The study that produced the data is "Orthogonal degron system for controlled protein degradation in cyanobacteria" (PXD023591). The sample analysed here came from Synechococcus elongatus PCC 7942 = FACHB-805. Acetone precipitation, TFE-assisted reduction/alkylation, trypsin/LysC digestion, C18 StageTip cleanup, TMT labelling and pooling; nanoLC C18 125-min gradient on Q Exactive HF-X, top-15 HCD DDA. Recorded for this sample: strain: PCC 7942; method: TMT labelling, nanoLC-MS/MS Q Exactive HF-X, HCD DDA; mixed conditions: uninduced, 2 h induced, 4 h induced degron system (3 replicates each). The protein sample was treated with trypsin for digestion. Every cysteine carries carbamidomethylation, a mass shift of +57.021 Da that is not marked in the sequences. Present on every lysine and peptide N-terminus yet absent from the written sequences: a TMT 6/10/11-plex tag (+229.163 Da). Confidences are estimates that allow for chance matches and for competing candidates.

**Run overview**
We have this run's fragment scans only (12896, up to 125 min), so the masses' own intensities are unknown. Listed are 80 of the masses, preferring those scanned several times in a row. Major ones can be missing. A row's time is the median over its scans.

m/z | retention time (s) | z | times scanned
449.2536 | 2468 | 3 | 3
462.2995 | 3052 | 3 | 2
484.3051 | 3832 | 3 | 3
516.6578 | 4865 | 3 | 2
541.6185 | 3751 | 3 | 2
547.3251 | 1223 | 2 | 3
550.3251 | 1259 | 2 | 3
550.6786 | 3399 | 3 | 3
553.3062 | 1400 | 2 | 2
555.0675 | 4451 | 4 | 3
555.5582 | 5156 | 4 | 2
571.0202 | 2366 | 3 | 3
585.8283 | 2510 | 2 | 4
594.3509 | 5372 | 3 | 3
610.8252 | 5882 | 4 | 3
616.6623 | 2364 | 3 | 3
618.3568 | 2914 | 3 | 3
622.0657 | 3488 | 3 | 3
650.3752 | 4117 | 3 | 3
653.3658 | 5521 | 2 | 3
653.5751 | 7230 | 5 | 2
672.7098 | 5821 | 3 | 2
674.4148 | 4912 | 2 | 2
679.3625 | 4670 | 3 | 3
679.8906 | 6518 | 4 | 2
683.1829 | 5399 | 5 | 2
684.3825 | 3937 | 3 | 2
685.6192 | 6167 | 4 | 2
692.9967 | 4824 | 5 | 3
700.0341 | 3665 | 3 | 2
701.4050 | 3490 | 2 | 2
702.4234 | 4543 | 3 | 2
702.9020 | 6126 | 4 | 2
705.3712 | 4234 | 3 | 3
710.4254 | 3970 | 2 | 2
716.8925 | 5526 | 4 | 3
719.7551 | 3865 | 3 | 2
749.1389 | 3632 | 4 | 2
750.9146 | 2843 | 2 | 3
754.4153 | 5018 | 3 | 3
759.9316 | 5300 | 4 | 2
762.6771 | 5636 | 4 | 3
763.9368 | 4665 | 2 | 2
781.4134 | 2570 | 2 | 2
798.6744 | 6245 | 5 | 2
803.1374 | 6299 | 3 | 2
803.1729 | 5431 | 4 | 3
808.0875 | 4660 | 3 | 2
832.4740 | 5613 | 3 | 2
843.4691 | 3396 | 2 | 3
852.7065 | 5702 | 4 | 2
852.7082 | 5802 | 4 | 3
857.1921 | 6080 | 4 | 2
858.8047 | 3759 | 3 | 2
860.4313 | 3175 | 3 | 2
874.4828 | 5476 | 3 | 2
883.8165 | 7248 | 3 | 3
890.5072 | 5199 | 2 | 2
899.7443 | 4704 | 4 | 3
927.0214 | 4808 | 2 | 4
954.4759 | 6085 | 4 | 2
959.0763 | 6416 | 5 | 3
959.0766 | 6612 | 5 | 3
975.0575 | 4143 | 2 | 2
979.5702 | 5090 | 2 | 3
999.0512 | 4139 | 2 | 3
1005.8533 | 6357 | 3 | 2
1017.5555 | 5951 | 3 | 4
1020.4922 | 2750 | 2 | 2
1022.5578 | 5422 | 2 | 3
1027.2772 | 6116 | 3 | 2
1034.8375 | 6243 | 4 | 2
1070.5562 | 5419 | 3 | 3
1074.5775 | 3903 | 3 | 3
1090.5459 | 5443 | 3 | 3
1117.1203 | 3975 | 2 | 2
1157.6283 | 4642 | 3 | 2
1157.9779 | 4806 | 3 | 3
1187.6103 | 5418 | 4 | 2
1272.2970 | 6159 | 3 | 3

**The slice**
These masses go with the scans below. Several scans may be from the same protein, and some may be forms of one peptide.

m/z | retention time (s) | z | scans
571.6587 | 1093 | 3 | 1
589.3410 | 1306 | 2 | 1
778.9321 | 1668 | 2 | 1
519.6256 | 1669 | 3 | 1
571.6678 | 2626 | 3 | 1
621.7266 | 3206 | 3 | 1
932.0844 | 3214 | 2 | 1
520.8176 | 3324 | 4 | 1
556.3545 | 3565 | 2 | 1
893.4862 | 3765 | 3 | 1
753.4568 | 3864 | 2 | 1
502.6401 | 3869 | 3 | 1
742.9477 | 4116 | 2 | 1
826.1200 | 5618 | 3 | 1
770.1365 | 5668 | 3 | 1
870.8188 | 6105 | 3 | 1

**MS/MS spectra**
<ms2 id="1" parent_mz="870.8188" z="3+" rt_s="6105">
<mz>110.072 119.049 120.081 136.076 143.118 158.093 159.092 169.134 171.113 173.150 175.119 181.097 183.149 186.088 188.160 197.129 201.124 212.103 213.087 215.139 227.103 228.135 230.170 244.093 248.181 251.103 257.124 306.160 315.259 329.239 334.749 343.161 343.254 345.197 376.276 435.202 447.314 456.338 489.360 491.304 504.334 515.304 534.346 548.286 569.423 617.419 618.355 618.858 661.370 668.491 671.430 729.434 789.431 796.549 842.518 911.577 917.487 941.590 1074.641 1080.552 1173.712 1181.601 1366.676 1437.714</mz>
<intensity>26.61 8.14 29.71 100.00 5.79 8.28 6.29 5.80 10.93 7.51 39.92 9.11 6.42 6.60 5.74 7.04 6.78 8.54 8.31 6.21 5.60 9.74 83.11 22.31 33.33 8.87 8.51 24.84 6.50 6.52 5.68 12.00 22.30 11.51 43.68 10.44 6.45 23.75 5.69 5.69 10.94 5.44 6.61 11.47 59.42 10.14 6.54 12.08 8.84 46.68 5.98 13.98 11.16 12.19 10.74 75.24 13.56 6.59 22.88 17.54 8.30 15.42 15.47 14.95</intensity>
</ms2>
ID: LLLVQDYVAGQTYQQILEMR
Match confidence: 0.90
Matched peaks: {"immonium Y": 136.076, "intact tag": 230.170, "b6": 911.577, "b3": 569.423, "b4": 668.491, "y1": 175.119, "y2": 306.160, "b2": 456.338, "b7": 1074.641, "QD internal": 244.093, "b1": 343.254, "y8": 1080.552, "y11": 1366.676, "y9": 1181.601, "y12": 1437.714, "y7": 917.487, "b5": 796.549, "VQD internal": 343.161, "y4": 548.286, "y6": 789.431, "VA internal": 171.113, "y3": 435.202, "VQ internal": 228.135, "y5": 661.370, "QQ internal": 257.124, "b8": 1173.712, "y1-NH3": 158.093, "GQ internal": 186.088, "a1": 315.259, "VA-CO internal": 143.118}

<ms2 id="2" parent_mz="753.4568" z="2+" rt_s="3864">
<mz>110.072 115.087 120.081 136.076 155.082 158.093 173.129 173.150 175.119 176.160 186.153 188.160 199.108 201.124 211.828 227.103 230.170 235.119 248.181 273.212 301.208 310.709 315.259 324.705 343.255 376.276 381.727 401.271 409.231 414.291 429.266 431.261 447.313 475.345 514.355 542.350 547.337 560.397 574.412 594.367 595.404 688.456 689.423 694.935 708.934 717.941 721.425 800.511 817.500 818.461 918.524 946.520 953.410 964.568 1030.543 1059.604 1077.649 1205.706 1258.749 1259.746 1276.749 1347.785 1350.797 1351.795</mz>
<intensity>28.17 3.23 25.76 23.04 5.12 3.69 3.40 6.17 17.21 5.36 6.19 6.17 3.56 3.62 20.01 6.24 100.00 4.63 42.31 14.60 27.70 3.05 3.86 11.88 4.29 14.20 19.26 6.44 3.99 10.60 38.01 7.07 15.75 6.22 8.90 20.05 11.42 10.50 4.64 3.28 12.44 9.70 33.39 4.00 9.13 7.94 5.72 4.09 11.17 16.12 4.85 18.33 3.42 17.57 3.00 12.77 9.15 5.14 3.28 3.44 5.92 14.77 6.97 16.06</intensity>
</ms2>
ID: AQIFEQLKA
Match confidence: 0.99
Matched peaks: {"intact tag": 230.170, "b2": 429.266, "b4": 689.423, "b1": 301.208, "immonium F": 120.081, "b3": 542.350, "b6": 946.520, "y6": 964.568, "b5": 818.461, "y2": 447.313, "a1": 273.212, "b7": 1059.604, "y5": 817.500, "y3": 560.397, "y4": 688.456, "y7": 1077.649, "b8 2+": 708.934, "a3": 514.355, "a2": 401.271, "y8": 1205.706, "a6": 918.524}

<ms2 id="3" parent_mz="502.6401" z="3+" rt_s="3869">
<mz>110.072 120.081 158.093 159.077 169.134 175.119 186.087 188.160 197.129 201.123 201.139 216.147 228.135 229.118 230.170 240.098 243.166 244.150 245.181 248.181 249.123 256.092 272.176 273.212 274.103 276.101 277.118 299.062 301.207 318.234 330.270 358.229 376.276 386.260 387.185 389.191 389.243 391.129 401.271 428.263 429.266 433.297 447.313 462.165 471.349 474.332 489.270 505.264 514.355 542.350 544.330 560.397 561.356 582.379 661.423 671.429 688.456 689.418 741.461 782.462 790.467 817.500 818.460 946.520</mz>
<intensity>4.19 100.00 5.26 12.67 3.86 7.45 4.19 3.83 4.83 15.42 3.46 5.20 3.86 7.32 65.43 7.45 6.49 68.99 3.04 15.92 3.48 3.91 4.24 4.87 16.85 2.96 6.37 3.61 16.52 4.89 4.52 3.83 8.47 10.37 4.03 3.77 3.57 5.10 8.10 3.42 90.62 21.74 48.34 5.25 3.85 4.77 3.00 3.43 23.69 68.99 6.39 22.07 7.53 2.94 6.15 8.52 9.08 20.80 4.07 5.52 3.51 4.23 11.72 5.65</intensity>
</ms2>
Same neutral mass as scan 2, in a different charge state and at about the same time. Shared peaks include scan 2's b3, b4, b5, b6, y2, y3, y4 and y5.
ID: AQIFEQLKA
Match confidence: 0.99
Matched peaks: {"immonium F": 120.081, "b2": 429.266, "b3": 542.350, "intact tag": 230.170, "y2": 447.313, "a3": 514.355, "y3": 560.397, "b4": 689.418, "b1": 301.207, "b5": 818.460, "y4": 688.456, "y4-NH3": 671.429, "a2": 401.271, "FE internal": 277.118, "a4": 661.423, "b6": 946.520, "a1": 273.212, "y5": 817.500, "LK internal": 471.349, "a5": 790.467, "FE-CO internal": 249.123}

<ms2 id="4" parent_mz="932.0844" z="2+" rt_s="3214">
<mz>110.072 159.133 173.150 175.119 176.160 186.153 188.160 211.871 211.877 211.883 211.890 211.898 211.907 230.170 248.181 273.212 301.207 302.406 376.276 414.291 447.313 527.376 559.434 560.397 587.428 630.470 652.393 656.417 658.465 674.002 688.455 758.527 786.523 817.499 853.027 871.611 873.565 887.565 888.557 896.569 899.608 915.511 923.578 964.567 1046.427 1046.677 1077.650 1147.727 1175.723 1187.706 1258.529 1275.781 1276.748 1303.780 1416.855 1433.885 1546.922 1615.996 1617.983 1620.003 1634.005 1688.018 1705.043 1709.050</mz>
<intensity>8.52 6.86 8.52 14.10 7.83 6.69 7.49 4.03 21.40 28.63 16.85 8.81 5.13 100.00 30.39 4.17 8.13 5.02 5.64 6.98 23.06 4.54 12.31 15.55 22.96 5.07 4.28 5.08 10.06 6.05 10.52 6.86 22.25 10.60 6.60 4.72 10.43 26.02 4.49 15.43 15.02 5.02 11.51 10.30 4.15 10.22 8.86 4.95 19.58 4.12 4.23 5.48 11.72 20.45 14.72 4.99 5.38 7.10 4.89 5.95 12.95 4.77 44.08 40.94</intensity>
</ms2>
Relative to scan 2, this peptide measures about 357.26 Da heavier. The peaks in common include that scan's y2, y3, y4, y5, y6 and y7. Moved by the same mass: scan 2's b1 to 658.465 (b2 here), b2 to 786.523 (b3 here), b3 to 899.608 (b4 here), b4 to 1046.677 (b5 here), b5 to 1175.723 (b6 here).
ID: KAQIFEQLKA
Match confidence: 0.99
Matched peaks: {"intact tag": 230.170, "b9 2+": 887.565, "y2": 447.313, "b1": 587.428, "b3": 786.523, "b7": 1303.780, "b6": 1175.723, "y3": 560.397, "b4": 899.608, "b8": 1416.855, "a1": 559.434, "y9": 1276.748, "precursor-NH3 2+": 923.578, "y5": 817.499, "y4": 688.455, "y6": 964.567, "b5": 1046.677, "b2": 658.465, "y7": 1077.650, "a3": 758.527, "a7": 1275.781, "a2": 630.470, "a6": 1147.727, "a4": 871.611, "b7 2+": 652.393, "y8-H2O": 1187.706}

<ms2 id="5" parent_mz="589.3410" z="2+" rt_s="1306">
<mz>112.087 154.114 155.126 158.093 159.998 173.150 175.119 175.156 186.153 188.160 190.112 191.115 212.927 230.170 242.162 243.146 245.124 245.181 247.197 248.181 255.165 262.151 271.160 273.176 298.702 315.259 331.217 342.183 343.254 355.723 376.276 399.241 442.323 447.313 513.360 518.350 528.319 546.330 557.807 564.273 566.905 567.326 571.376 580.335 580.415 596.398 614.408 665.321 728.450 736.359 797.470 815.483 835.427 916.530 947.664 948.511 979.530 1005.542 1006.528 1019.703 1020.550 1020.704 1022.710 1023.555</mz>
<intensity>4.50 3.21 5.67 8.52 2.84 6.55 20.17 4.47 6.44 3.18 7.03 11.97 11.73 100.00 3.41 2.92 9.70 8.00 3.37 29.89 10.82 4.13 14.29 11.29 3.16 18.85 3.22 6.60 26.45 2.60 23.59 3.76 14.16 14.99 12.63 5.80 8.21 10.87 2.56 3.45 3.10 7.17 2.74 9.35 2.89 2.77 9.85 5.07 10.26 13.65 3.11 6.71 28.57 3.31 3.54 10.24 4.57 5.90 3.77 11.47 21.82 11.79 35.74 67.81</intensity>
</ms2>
ID: IVATNSTSR
Match confidence: 0.99
Matched peaks: {"intact tag": 230.170, "y8": 835.427, "b1": 343.254, "y1": 175.119, "a1": 315.259, "b2": 442.323, "y7": 736.359, "b3": 513.360, "b5": 728.450, "b4": 614.408, "y2-NH3": 245.124, "precursor-H2O 2+": 580.335, "y1-NH3": 158.093, "b6": 815.483, "y6": 665.321, "immonium R-NH3": 112.087, "y2": 262.151, "y5": 564.273, "b7": 916.530, "b6-H2O": 797.470, "b4-H2O": 596.398}

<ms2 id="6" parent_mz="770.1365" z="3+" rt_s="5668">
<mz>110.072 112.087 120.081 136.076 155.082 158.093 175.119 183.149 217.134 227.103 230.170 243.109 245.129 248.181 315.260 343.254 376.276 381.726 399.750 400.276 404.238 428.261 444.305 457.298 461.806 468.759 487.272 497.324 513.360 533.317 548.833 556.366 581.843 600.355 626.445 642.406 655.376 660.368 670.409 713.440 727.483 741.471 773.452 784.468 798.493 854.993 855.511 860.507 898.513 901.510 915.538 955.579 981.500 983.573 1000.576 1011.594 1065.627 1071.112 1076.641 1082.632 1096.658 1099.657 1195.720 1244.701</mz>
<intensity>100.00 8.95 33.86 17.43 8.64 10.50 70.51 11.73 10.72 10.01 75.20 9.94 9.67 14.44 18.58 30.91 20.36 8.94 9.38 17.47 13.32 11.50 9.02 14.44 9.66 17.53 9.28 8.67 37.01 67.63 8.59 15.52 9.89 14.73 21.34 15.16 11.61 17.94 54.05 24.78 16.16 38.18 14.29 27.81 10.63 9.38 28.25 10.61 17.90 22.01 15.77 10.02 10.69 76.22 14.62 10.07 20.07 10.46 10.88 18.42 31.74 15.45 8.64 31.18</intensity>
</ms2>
ID: IGILDGGQLIALGTLAELRR
Match confidence: 0.99
Matched peaks: {"b8": 983.573, "intact tag": 230.170, "y1": 175.119, "b5": 741.471, "b3": 513.360, "b9": 1096.658, "b1": 343.254, "b7": 855.511, "y15 2+": 784.468, "b4": 626.445, "a1": 315.260, "y10-NH3": 1082.632, "b2": 400.276, "y8": 915.538, "y10": 1099.657, "b6": 798.493, "y1-NH3": 158.093, "y9-NH3": 1011.594, "a8": 955.579, "GGQ internal": 243.109, "y3": 444.305, "immonium R-NH3": 112.087, "y11-NH3": 1195.720}
Likely interfering peptide: RLPGPSLDPFVQIASEVVR, charge 3, m/z 770.44; its peaks: y6 660.368, y7 773.452, y8 901.510, y9 1000.576, b8 1065.627, y11 1244.701

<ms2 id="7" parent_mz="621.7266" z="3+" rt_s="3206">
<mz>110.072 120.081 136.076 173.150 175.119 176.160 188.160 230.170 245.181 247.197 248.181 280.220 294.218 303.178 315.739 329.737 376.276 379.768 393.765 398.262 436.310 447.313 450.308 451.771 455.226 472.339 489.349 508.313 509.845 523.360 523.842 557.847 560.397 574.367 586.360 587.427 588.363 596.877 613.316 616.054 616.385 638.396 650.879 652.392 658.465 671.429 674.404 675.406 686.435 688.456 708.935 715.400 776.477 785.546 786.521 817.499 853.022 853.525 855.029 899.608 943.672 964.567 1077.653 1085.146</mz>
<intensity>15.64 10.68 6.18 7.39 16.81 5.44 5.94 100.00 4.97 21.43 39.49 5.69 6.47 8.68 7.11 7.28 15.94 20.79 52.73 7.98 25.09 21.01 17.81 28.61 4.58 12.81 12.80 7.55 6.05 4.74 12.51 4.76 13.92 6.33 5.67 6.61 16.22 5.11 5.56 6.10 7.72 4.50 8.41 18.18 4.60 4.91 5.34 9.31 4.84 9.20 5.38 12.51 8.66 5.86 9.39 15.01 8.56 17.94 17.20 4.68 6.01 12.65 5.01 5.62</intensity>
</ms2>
The same neutral mass as scan 4, in a different charge state and at about the same time. Shared peaks include that scan's b4, b7 2+, y2, y3, y4, y5, y6 and y7.
ID: KAQIFEQLKA
Match confidence: 0.99
Matched peaks: {"intact tag": 230.170, "b3 2+": 393.765, "y2": 447.313, "b7 2+": 652.392, "b4 2+": 450.308, "b6 2+": 588.363, "y5": 817.499, "y3": 560.397, "y6": 964.567, "b5 2+": 523.842, "immonium F": 120.081, "b3": 786.521, "y4": 688.456, "precursor-NH3 3+ iso1": 616.385, "b2 2+": 329.737, "b1": 587.427, "b1 2+": 294.218, "precursor-NH3 3+": 616.054, "b8 2+": 708.935, "y7": 1077.653, "y4-NH3": 671.429, "b4": 899.608, "b2": 658.465}

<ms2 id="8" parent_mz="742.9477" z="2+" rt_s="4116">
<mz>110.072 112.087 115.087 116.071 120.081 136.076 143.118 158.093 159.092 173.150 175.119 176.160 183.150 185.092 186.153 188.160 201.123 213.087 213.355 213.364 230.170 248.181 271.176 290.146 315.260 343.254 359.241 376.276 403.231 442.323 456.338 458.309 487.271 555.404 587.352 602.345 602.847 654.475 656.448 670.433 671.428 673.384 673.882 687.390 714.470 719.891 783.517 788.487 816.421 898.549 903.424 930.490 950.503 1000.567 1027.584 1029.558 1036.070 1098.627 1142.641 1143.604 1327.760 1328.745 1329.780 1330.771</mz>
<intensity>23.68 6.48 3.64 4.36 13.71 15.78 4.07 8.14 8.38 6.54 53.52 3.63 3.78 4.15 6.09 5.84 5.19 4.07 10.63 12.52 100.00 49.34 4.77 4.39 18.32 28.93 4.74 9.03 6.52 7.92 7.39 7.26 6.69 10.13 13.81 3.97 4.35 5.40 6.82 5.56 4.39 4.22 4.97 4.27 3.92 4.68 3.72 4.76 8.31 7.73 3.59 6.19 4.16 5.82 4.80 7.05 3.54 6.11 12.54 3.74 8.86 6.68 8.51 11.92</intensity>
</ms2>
ID: ILVVEDEAVIR
Match confidence: 0.99
Matched peaks: {"intact tag": 230.170, "y1": 175.119, "b1": 343.254, "a1": 315.260, "y5": 587.352, "y10": 1142.641, "b3": 555.404, "y1-NH3": 158.093, "b6": 898.549, "b2": 456.338, "y4": 458.309, "y9": 1029.558, "immonium R-NH3": 112.087, "y8": 930.490, "b8": 1098.627, "b4": 654.475, "b7": 1027.584, "y2-NH3": 271.176, "b5": 783.517}
Likely interfering peptide: LVIDAQVDLDR, charge 2, m/z 743.43; its peaks: y2 290.146, y3 403.231, b2 442.323, b4 670.433, y7 816.421, y10 1143.604

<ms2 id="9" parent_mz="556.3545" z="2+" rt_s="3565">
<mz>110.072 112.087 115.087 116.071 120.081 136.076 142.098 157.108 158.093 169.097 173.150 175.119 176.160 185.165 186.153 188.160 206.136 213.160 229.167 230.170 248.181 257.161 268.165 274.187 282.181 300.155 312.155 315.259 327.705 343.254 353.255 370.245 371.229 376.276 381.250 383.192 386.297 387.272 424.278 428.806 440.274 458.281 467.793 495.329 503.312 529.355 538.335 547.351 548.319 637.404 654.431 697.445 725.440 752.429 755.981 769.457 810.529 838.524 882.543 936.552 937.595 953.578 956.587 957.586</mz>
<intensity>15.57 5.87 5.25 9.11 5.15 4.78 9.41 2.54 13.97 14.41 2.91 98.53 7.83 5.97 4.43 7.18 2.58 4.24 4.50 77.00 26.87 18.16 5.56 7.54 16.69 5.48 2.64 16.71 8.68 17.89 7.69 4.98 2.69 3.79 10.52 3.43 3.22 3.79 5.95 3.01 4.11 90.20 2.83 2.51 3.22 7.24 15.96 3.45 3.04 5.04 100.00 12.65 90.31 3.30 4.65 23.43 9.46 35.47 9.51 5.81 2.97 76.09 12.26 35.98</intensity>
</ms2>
ID: LDVPAIVR
Match confidence: 0.98
Matched peaks: {"y6": 654.431, "y1": 175.119, "b5": 725.440, "b2": 458.281, "intact tag": 230.170, "b6": 838.524, "y7": 769.457, "y2-NH3": 257.161, "b1": 343.254, "a1": 315.259, "PAI internal": 282.181, "y5-NH3": 538.335, "PA internal": 169.097, "y1-NH3": 158.093, "a5": 697.445, "VPAI internal": 381.250, "a6": 810.529, "y2": 274.187, "a3": 529.355, "IV-CO internal": 185.165, "immonium R-NH3": 112.087, "VPA internal": 268.165, "y6-NH3": 637.404, "y3-NH3": 370.245, "IV internal": 213.160, "b2-H2O": 440.274, "y3": 387.272, "precursor-H2O 2+": 547.351, "DVPA internal": 383.192, "y7-NH3": 752.429, "b7": 937.595, "DVP internal": 312.155, "y1-H2O": 157.108}

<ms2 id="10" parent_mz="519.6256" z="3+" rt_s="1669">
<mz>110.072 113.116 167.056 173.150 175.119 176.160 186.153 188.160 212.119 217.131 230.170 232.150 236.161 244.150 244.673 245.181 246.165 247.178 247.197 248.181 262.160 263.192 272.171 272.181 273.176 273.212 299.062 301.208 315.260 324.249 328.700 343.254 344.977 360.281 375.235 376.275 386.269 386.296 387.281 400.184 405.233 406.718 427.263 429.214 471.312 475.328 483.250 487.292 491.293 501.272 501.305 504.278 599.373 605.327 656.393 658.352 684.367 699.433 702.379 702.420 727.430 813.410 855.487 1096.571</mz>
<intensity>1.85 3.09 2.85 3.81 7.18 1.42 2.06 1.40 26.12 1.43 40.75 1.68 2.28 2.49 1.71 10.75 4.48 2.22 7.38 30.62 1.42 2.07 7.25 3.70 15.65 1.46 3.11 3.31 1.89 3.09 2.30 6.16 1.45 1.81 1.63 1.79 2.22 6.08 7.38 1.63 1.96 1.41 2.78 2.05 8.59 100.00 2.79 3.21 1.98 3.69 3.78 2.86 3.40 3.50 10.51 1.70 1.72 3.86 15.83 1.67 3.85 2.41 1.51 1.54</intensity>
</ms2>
ID: LQQGAQPTETVR
Match confidence: 0.99
Matched peaks: {"intact tag": 230.170, "y6": 702.379, "b4": 656.393, "b2": 471.312, "y1": 175.119, "b1": 343.254, "a5": 699.433, "b5": 727.430, "y5": 605.327, "b3": 599.373, "y4": 504.278, "y7-NH3": 813.410, "a1": 315.260, "y6-H2O": 684.367, "y3": 375.235, "b6": 855.487, "y7-H2O 2+": 406.718}

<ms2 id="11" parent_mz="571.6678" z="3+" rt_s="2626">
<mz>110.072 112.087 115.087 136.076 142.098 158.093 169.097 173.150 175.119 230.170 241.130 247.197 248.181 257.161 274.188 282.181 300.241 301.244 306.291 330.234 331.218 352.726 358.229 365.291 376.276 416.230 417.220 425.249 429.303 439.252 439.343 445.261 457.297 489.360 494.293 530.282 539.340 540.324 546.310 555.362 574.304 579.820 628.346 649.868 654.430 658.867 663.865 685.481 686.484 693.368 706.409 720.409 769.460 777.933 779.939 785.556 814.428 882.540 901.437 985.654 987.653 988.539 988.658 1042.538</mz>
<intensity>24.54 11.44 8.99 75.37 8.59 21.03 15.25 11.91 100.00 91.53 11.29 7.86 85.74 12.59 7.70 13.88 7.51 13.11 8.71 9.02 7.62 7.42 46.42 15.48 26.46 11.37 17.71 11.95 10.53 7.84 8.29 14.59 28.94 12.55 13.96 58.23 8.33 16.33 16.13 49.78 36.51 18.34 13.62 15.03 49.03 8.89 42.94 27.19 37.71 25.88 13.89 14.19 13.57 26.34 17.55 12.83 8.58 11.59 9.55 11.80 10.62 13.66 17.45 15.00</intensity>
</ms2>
Relative to scan 9, the neutral mass is about 601.29 Da heavier. The peaks in common include that scan's y1, y2, y6 and y7.
ID: TNETRLDVPAIVR
Match confidence: 0.99
Matched peaks: {"y1": 175.119, "intact tag": 230.170, "b7 2+": 530.282, "y5": 555.362, "y6": 654.430, "b10 2+": 663.865, "b3": 574.304, "y1-NH3": 158.093, "b8 2+": 579.820, "a3": 546.310, "b7-NH3": 1042.538, "b2": 445.261, "b11 2+": 720.409, "PAI internal": 282.181, "b9 2+": 628.346, "y7": 769.460, "y2-NH3": 257.161, "y8": 882.540, "immonium R-NH3": 112.087, "b5 2+": 416.230, "b5-NH3": 814.428, "y2": 274.188, "b1": 331.218}

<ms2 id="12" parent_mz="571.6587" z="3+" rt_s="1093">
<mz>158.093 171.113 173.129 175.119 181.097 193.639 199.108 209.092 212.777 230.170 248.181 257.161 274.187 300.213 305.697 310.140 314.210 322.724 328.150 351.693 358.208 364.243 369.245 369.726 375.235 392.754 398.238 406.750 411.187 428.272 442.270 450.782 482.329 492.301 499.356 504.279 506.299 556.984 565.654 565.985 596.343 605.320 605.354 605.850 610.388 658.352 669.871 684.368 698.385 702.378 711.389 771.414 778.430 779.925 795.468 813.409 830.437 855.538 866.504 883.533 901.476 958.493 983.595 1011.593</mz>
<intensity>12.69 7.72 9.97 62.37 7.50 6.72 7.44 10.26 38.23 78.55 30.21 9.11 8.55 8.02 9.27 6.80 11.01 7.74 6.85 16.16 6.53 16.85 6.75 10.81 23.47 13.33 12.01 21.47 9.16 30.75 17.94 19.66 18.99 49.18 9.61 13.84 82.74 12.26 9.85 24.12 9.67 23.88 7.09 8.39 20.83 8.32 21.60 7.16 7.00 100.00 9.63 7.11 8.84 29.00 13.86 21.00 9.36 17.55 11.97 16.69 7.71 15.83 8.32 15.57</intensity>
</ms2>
Relative to scan 10, the neutral mass is about 156.10 Da heavier. The peaks in common include scan 10's y1, y3, y4, y5 and y6. Moved by the same mass: scan 10's b1 to 499.356 (b2 here), b5 to 883.533 (b6 here), b6 to 1011.593 (b7 here).
ID: RLQQGAQPTETVR
Match confidence: 0.99
Matched peaks: {"y6": 702.378, "b7 2+": 506.299, "intact tag": 230.170, "y1": 175.119, "precursor-NH3 3+": 565.985, "y5": 605.320, "y3": 375.235, "b10 2+": 669.871, "b5 2+": 406.750, "y7-NH3": 813.409, "b3-NH3": 610.388, "b2-NH3": 482.329, "b6 2+": 442.270, "a6": 855.538, "b6": 883.533, "y6 2+": 351.693, "y9": 958.493, "b7": 1011.593, "b5-NH3": 795.468, "y4": 504.279, "y1-NH3": 158.093, "b5-NH3 2+": 398.238, "b6-NH3": 866.504, "b3 2+": 314.210, "b4-NH3 2+": 369.726, "precursor-H2O 3+": 565.654, "b9-H2O 2+": 596.343, "b11-H2O 2+": 711.389, "b2": 499.356, "y7": 830.437, "b3-NH3 2+": 305.697, "y2-NH3": 257.161, "y2": 274.187, "b9 2+ iso1": 605.850, "a7": 983.595, "PT-CO internal": 171.113, "y8": 901.476, "PT-H2O internal": 181.097, "PT internal": 199.108, "y6-H2O": 684.368, "b9 2+": 605.354, "PTE internal": 328.150, "PTE-H2O internal": 310.140, "b1 2+": 193.639, "y3-NH3": 358.208}

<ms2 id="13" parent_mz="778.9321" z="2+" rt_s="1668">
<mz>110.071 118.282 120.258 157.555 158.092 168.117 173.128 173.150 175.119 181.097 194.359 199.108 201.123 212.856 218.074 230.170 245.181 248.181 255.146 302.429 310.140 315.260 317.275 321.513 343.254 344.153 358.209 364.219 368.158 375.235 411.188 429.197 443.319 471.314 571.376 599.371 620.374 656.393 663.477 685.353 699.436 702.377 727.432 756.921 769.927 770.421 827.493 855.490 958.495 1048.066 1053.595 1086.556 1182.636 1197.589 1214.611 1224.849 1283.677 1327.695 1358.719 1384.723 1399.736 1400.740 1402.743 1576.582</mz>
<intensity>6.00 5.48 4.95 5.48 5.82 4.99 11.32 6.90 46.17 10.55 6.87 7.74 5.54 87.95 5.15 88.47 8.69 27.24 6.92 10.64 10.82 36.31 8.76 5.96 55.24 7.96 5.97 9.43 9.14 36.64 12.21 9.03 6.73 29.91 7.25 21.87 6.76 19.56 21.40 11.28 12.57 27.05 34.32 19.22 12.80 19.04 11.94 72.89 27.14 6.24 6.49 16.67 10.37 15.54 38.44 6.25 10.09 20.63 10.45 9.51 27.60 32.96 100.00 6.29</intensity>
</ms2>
The same neutral mass as scan 10, at another charge and at about the same time. Shared peaks include scan 10's b2, b3, b4, b5, b6, y1, y3 and y6.
ID: LQQGAQPTETVR
Match confidence: 0.99
Matched peaks: {"intact tag": 230.170, "b6": 855.490, "b1": 343.254, "y1": 175.119, "y11": 1214.611, "y3": 375.235, "a1": 315.260, "b5": 727.432, "b2": 471.314, "y9": 958.495, "y6": 702.377, "b3": 599.371, "b4": 656.393, "precursor-NH3 2+": 770.421, "y10": 1086.556, "y11-NH3": 1197.589, "precursor-H2O 2+": 769.927, "a5": 699.436, "a6": 827.493, "TV-CO internal": 173.128, "y6-NH3": 685.353, "PT-H2O internal": 181.097, "b9": 1182.636, "b10": 1283.677, "PTET internal": 429.197, "PT internal": 199.108, "a3": 571.376, "a2": 443.319, "b8": 1053.595, "y3-NH3": 358.209, "y1-NH3": 158.092, "TV internal": 201.123}

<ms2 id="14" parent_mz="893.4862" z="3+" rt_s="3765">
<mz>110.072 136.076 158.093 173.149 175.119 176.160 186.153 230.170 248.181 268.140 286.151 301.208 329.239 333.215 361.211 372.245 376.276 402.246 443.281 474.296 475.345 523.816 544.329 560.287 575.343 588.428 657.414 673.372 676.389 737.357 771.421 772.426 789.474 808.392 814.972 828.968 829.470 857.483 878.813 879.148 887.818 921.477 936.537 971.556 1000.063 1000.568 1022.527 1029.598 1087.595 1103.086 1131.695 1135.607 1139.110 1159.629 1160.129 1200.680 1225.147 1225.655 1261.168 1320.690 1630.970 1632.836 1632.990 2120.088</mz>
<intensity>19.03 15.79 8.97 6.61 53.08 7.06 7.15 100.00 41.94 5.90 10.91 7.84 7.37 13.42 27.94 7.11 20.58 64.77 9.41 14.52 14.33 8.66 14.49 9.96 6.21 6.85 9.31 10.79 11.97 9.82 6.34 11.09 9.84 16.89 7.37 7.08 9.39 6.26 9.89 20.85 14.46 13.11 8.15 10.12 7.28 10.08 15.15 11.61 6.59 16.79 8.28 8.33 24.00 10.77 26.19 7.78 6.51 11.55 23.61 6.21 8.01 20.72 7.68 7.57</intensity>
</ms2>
ID: MITTLTRPSQGQITIAGYDVQR
Match confidence: 0.99
Matched peaks: {"intact tag": 230.170, "y3": 402.246, "y1": 175.119, "b1": 361.211, "y21 2+ iso1": 1160.129, "b19 2+": 1139.110, "y15": 1632.836, "y7": 808.392, "y20 2+": 1103.086, "immonium Y": 136.076, "y9": 1022.527, "b2": 474.296, "precursor-NH3 3+": 887.818, "a1": 333.215, "y8": 921.477, "b4": 676.389, "b7-NH3": 1029.598, "b12 2+": 772.426, "y2-NH3": 286.151, "y21 2+": 1159.629, "b16 2+": 971.556, "b17 2+ iso1": 1000.568, "b5": 789.474, "y6": 737.357, "b13 2+ iso1": 829.470, "y1-NH3": 158.093, "b7 2+": 523.816, "y10": 1135.607, "b17 2+": 1000.063, "b13 2+": 828.968, "y12": 1320.690, "b3": 575.343}

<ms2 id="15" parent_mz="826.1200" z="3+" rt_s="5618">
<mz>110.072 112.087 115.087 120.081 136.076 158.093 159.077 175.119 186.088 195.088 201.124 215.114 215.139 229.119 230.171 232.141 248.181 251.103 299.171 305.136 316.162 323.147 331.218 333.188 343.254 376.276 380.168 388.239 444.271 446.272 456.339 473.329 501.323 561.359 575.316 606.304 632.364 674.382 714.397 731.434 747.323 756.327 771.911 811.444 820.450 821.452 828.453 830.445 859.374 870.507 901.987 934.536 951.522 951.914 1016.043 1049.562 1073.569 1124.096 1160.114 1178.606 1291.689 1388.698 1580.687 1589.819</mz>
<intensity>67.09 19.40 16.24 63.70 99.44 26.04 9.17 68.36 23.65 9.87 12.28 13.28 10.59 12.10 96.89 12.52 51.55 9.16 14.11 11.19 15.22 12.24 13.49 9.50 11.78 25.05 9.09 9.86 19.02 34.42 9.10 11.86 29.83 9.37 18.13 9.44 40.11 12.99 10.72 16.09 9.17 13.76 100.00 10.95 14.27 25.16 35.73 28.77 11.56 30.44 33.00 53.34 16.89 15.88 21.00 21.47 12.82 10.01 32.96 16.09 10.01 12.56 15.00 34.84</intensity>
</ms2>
ID: TGLMVRPSNLEDIFVELTGR
Match confidence: 0.99
Matched peaks: {"b12 2+": 771.911, "intact tag": 230.171, "y1": 175.119, "immonium F": 120.081, "y8": 934.536, "b4": 632.364, "b13 2+": 828.453, "y14": 1589.819, "y4": 446.272, "b14 2+": 901.987, "b6-NH3": 870.507, "b3": 501.323, "y1-NH3": 158.093, "y7": 821.452, "y9": 1049.562, "b16 2+": 1016.043, "immonium R-NH3": 112.087, "b6 2+": 444.271, "y5": 575.316, "b15 2+": 951.522, "b5": 731.434, "y10": 1178.606, "y3-NH3": 316.162, "precursor-NH3 3+": 820.450, "b1": 331.218, "y2-NH3": 215.114, "y6": 674.382, "y19 2+": 1073.569, "y12-NH3": 1388.698, "y2": 232.141, "DI-CO internal": 201.124, "DI internal": 229.119, "a3": 473.329, "b11 2+": 714.397, "LT internal": 215.139, "y11": 1291.689, "b2": 388.239, "y3": 333.188, "TG internal": 159.077}

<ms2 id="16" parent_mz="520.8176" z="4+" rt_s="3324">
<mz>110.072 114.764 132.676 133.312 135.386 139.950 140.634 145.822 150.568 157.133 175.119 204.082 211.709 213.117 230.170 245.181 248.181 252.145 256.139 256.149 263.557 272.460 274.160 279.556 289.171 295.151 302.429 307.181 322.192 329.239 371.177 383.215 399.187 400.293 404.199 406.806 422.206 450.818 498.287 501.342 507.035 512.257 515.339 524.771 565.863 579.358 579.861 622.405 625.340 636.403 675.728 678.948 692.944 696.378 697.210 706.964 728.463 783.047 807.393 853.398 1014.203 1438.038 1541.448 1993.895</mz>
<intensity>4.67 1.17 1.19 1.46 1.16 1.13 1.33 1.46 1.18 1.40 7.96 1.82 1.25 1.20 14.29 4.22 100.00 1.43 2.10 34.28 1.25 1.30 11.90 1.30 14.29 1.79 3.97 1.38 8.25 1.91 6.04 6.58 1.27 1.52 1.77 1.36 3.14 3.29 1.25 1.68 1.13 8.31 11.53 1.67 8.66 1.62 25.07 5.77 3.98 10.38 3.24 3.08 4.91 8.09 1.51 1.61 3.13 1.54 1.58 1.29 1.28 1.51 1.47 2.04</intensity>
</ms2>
ID: VLKTEEILALEAHR
Match confidence: 0.99
Matched peaks: {"b6 2+": 579.861, "intact tag": 230.170, "b5 2+": 515.339, "b7 2+": 636.403, "y4": 512.257, "y6": 696.378, "y1": 175.119, "y3": 383.215, "b8 2+": 692.944, "immonium H": 110.072, "y5": 625.340, "b4 2+": 450.818, "b9 2+": 728.463, "b1": 329.239, "y2-NH3": 295.151, "b3 2+": 400.293}

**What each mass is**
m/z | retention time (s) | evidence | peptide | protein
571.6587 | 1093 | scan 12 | RLQQGAQPTETVR | rpsP
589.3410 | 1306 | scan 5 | IVATNSTSR | rpsP
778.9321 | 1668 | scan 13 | LQQGAQPTETVR | rpsP
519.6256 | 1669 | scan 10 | LQQGAQPTETVR | rpsP
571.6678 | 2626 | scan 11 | TNETRLDVPAIVR | rpsP
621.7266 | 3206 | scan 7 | KAQIFEQLKA | rpsP
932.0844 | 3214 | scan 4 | KAQIFEQLKA | rpsP
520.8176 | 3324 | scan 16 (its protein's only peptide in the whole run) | VLKTEEILALEAHR | Probable oxidoreductase (Q31JZ3) (rests on one peptide)
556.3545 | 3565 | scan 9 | LDVPAIVR | rpsP
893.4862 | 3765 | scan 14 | MITTLTRPSQGQITIAGYDVQR | ATPase (Q8GMQ4)
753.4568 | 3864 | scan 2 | AQIFEQLKA | rpsP
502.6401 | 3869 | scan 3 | AQIFEQLKA | rpsP
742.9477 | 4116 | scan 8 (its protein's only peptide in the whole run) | ILVVEDEAVIR | sphR (rests on one peptide)
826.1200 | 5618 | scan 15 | TGLMVRPSNLEDIFVELTGR | ATPase (Q8GMQ4)
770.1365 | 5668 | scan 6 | IGILDGGQLIALGTLAELRR | ATPase (Q8GMQ4)
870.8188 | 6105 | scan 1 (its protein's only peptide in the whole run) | LLLVQDYVAGQTYQQILEMR | non-specific serine/threonine protein kinase (Q31P68) (rests on one peptide)

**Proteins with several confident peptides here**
- Scans 2, 3, 4, 5, 7, 9, 10, 11, 12 and 13: 7 peptides of Small ribosomal subunit protein bS16 (rpsP, Q31MB7). These scans cover residues 19-27, 43-68 and 73-82 of its 82 residues.
- Scans 6, 14 and 15: 3 peptides of ATPase (sek0043, Q8GMQ4). These scans cover residues 48-69, 204-223 and 260-279 of its 282 residues.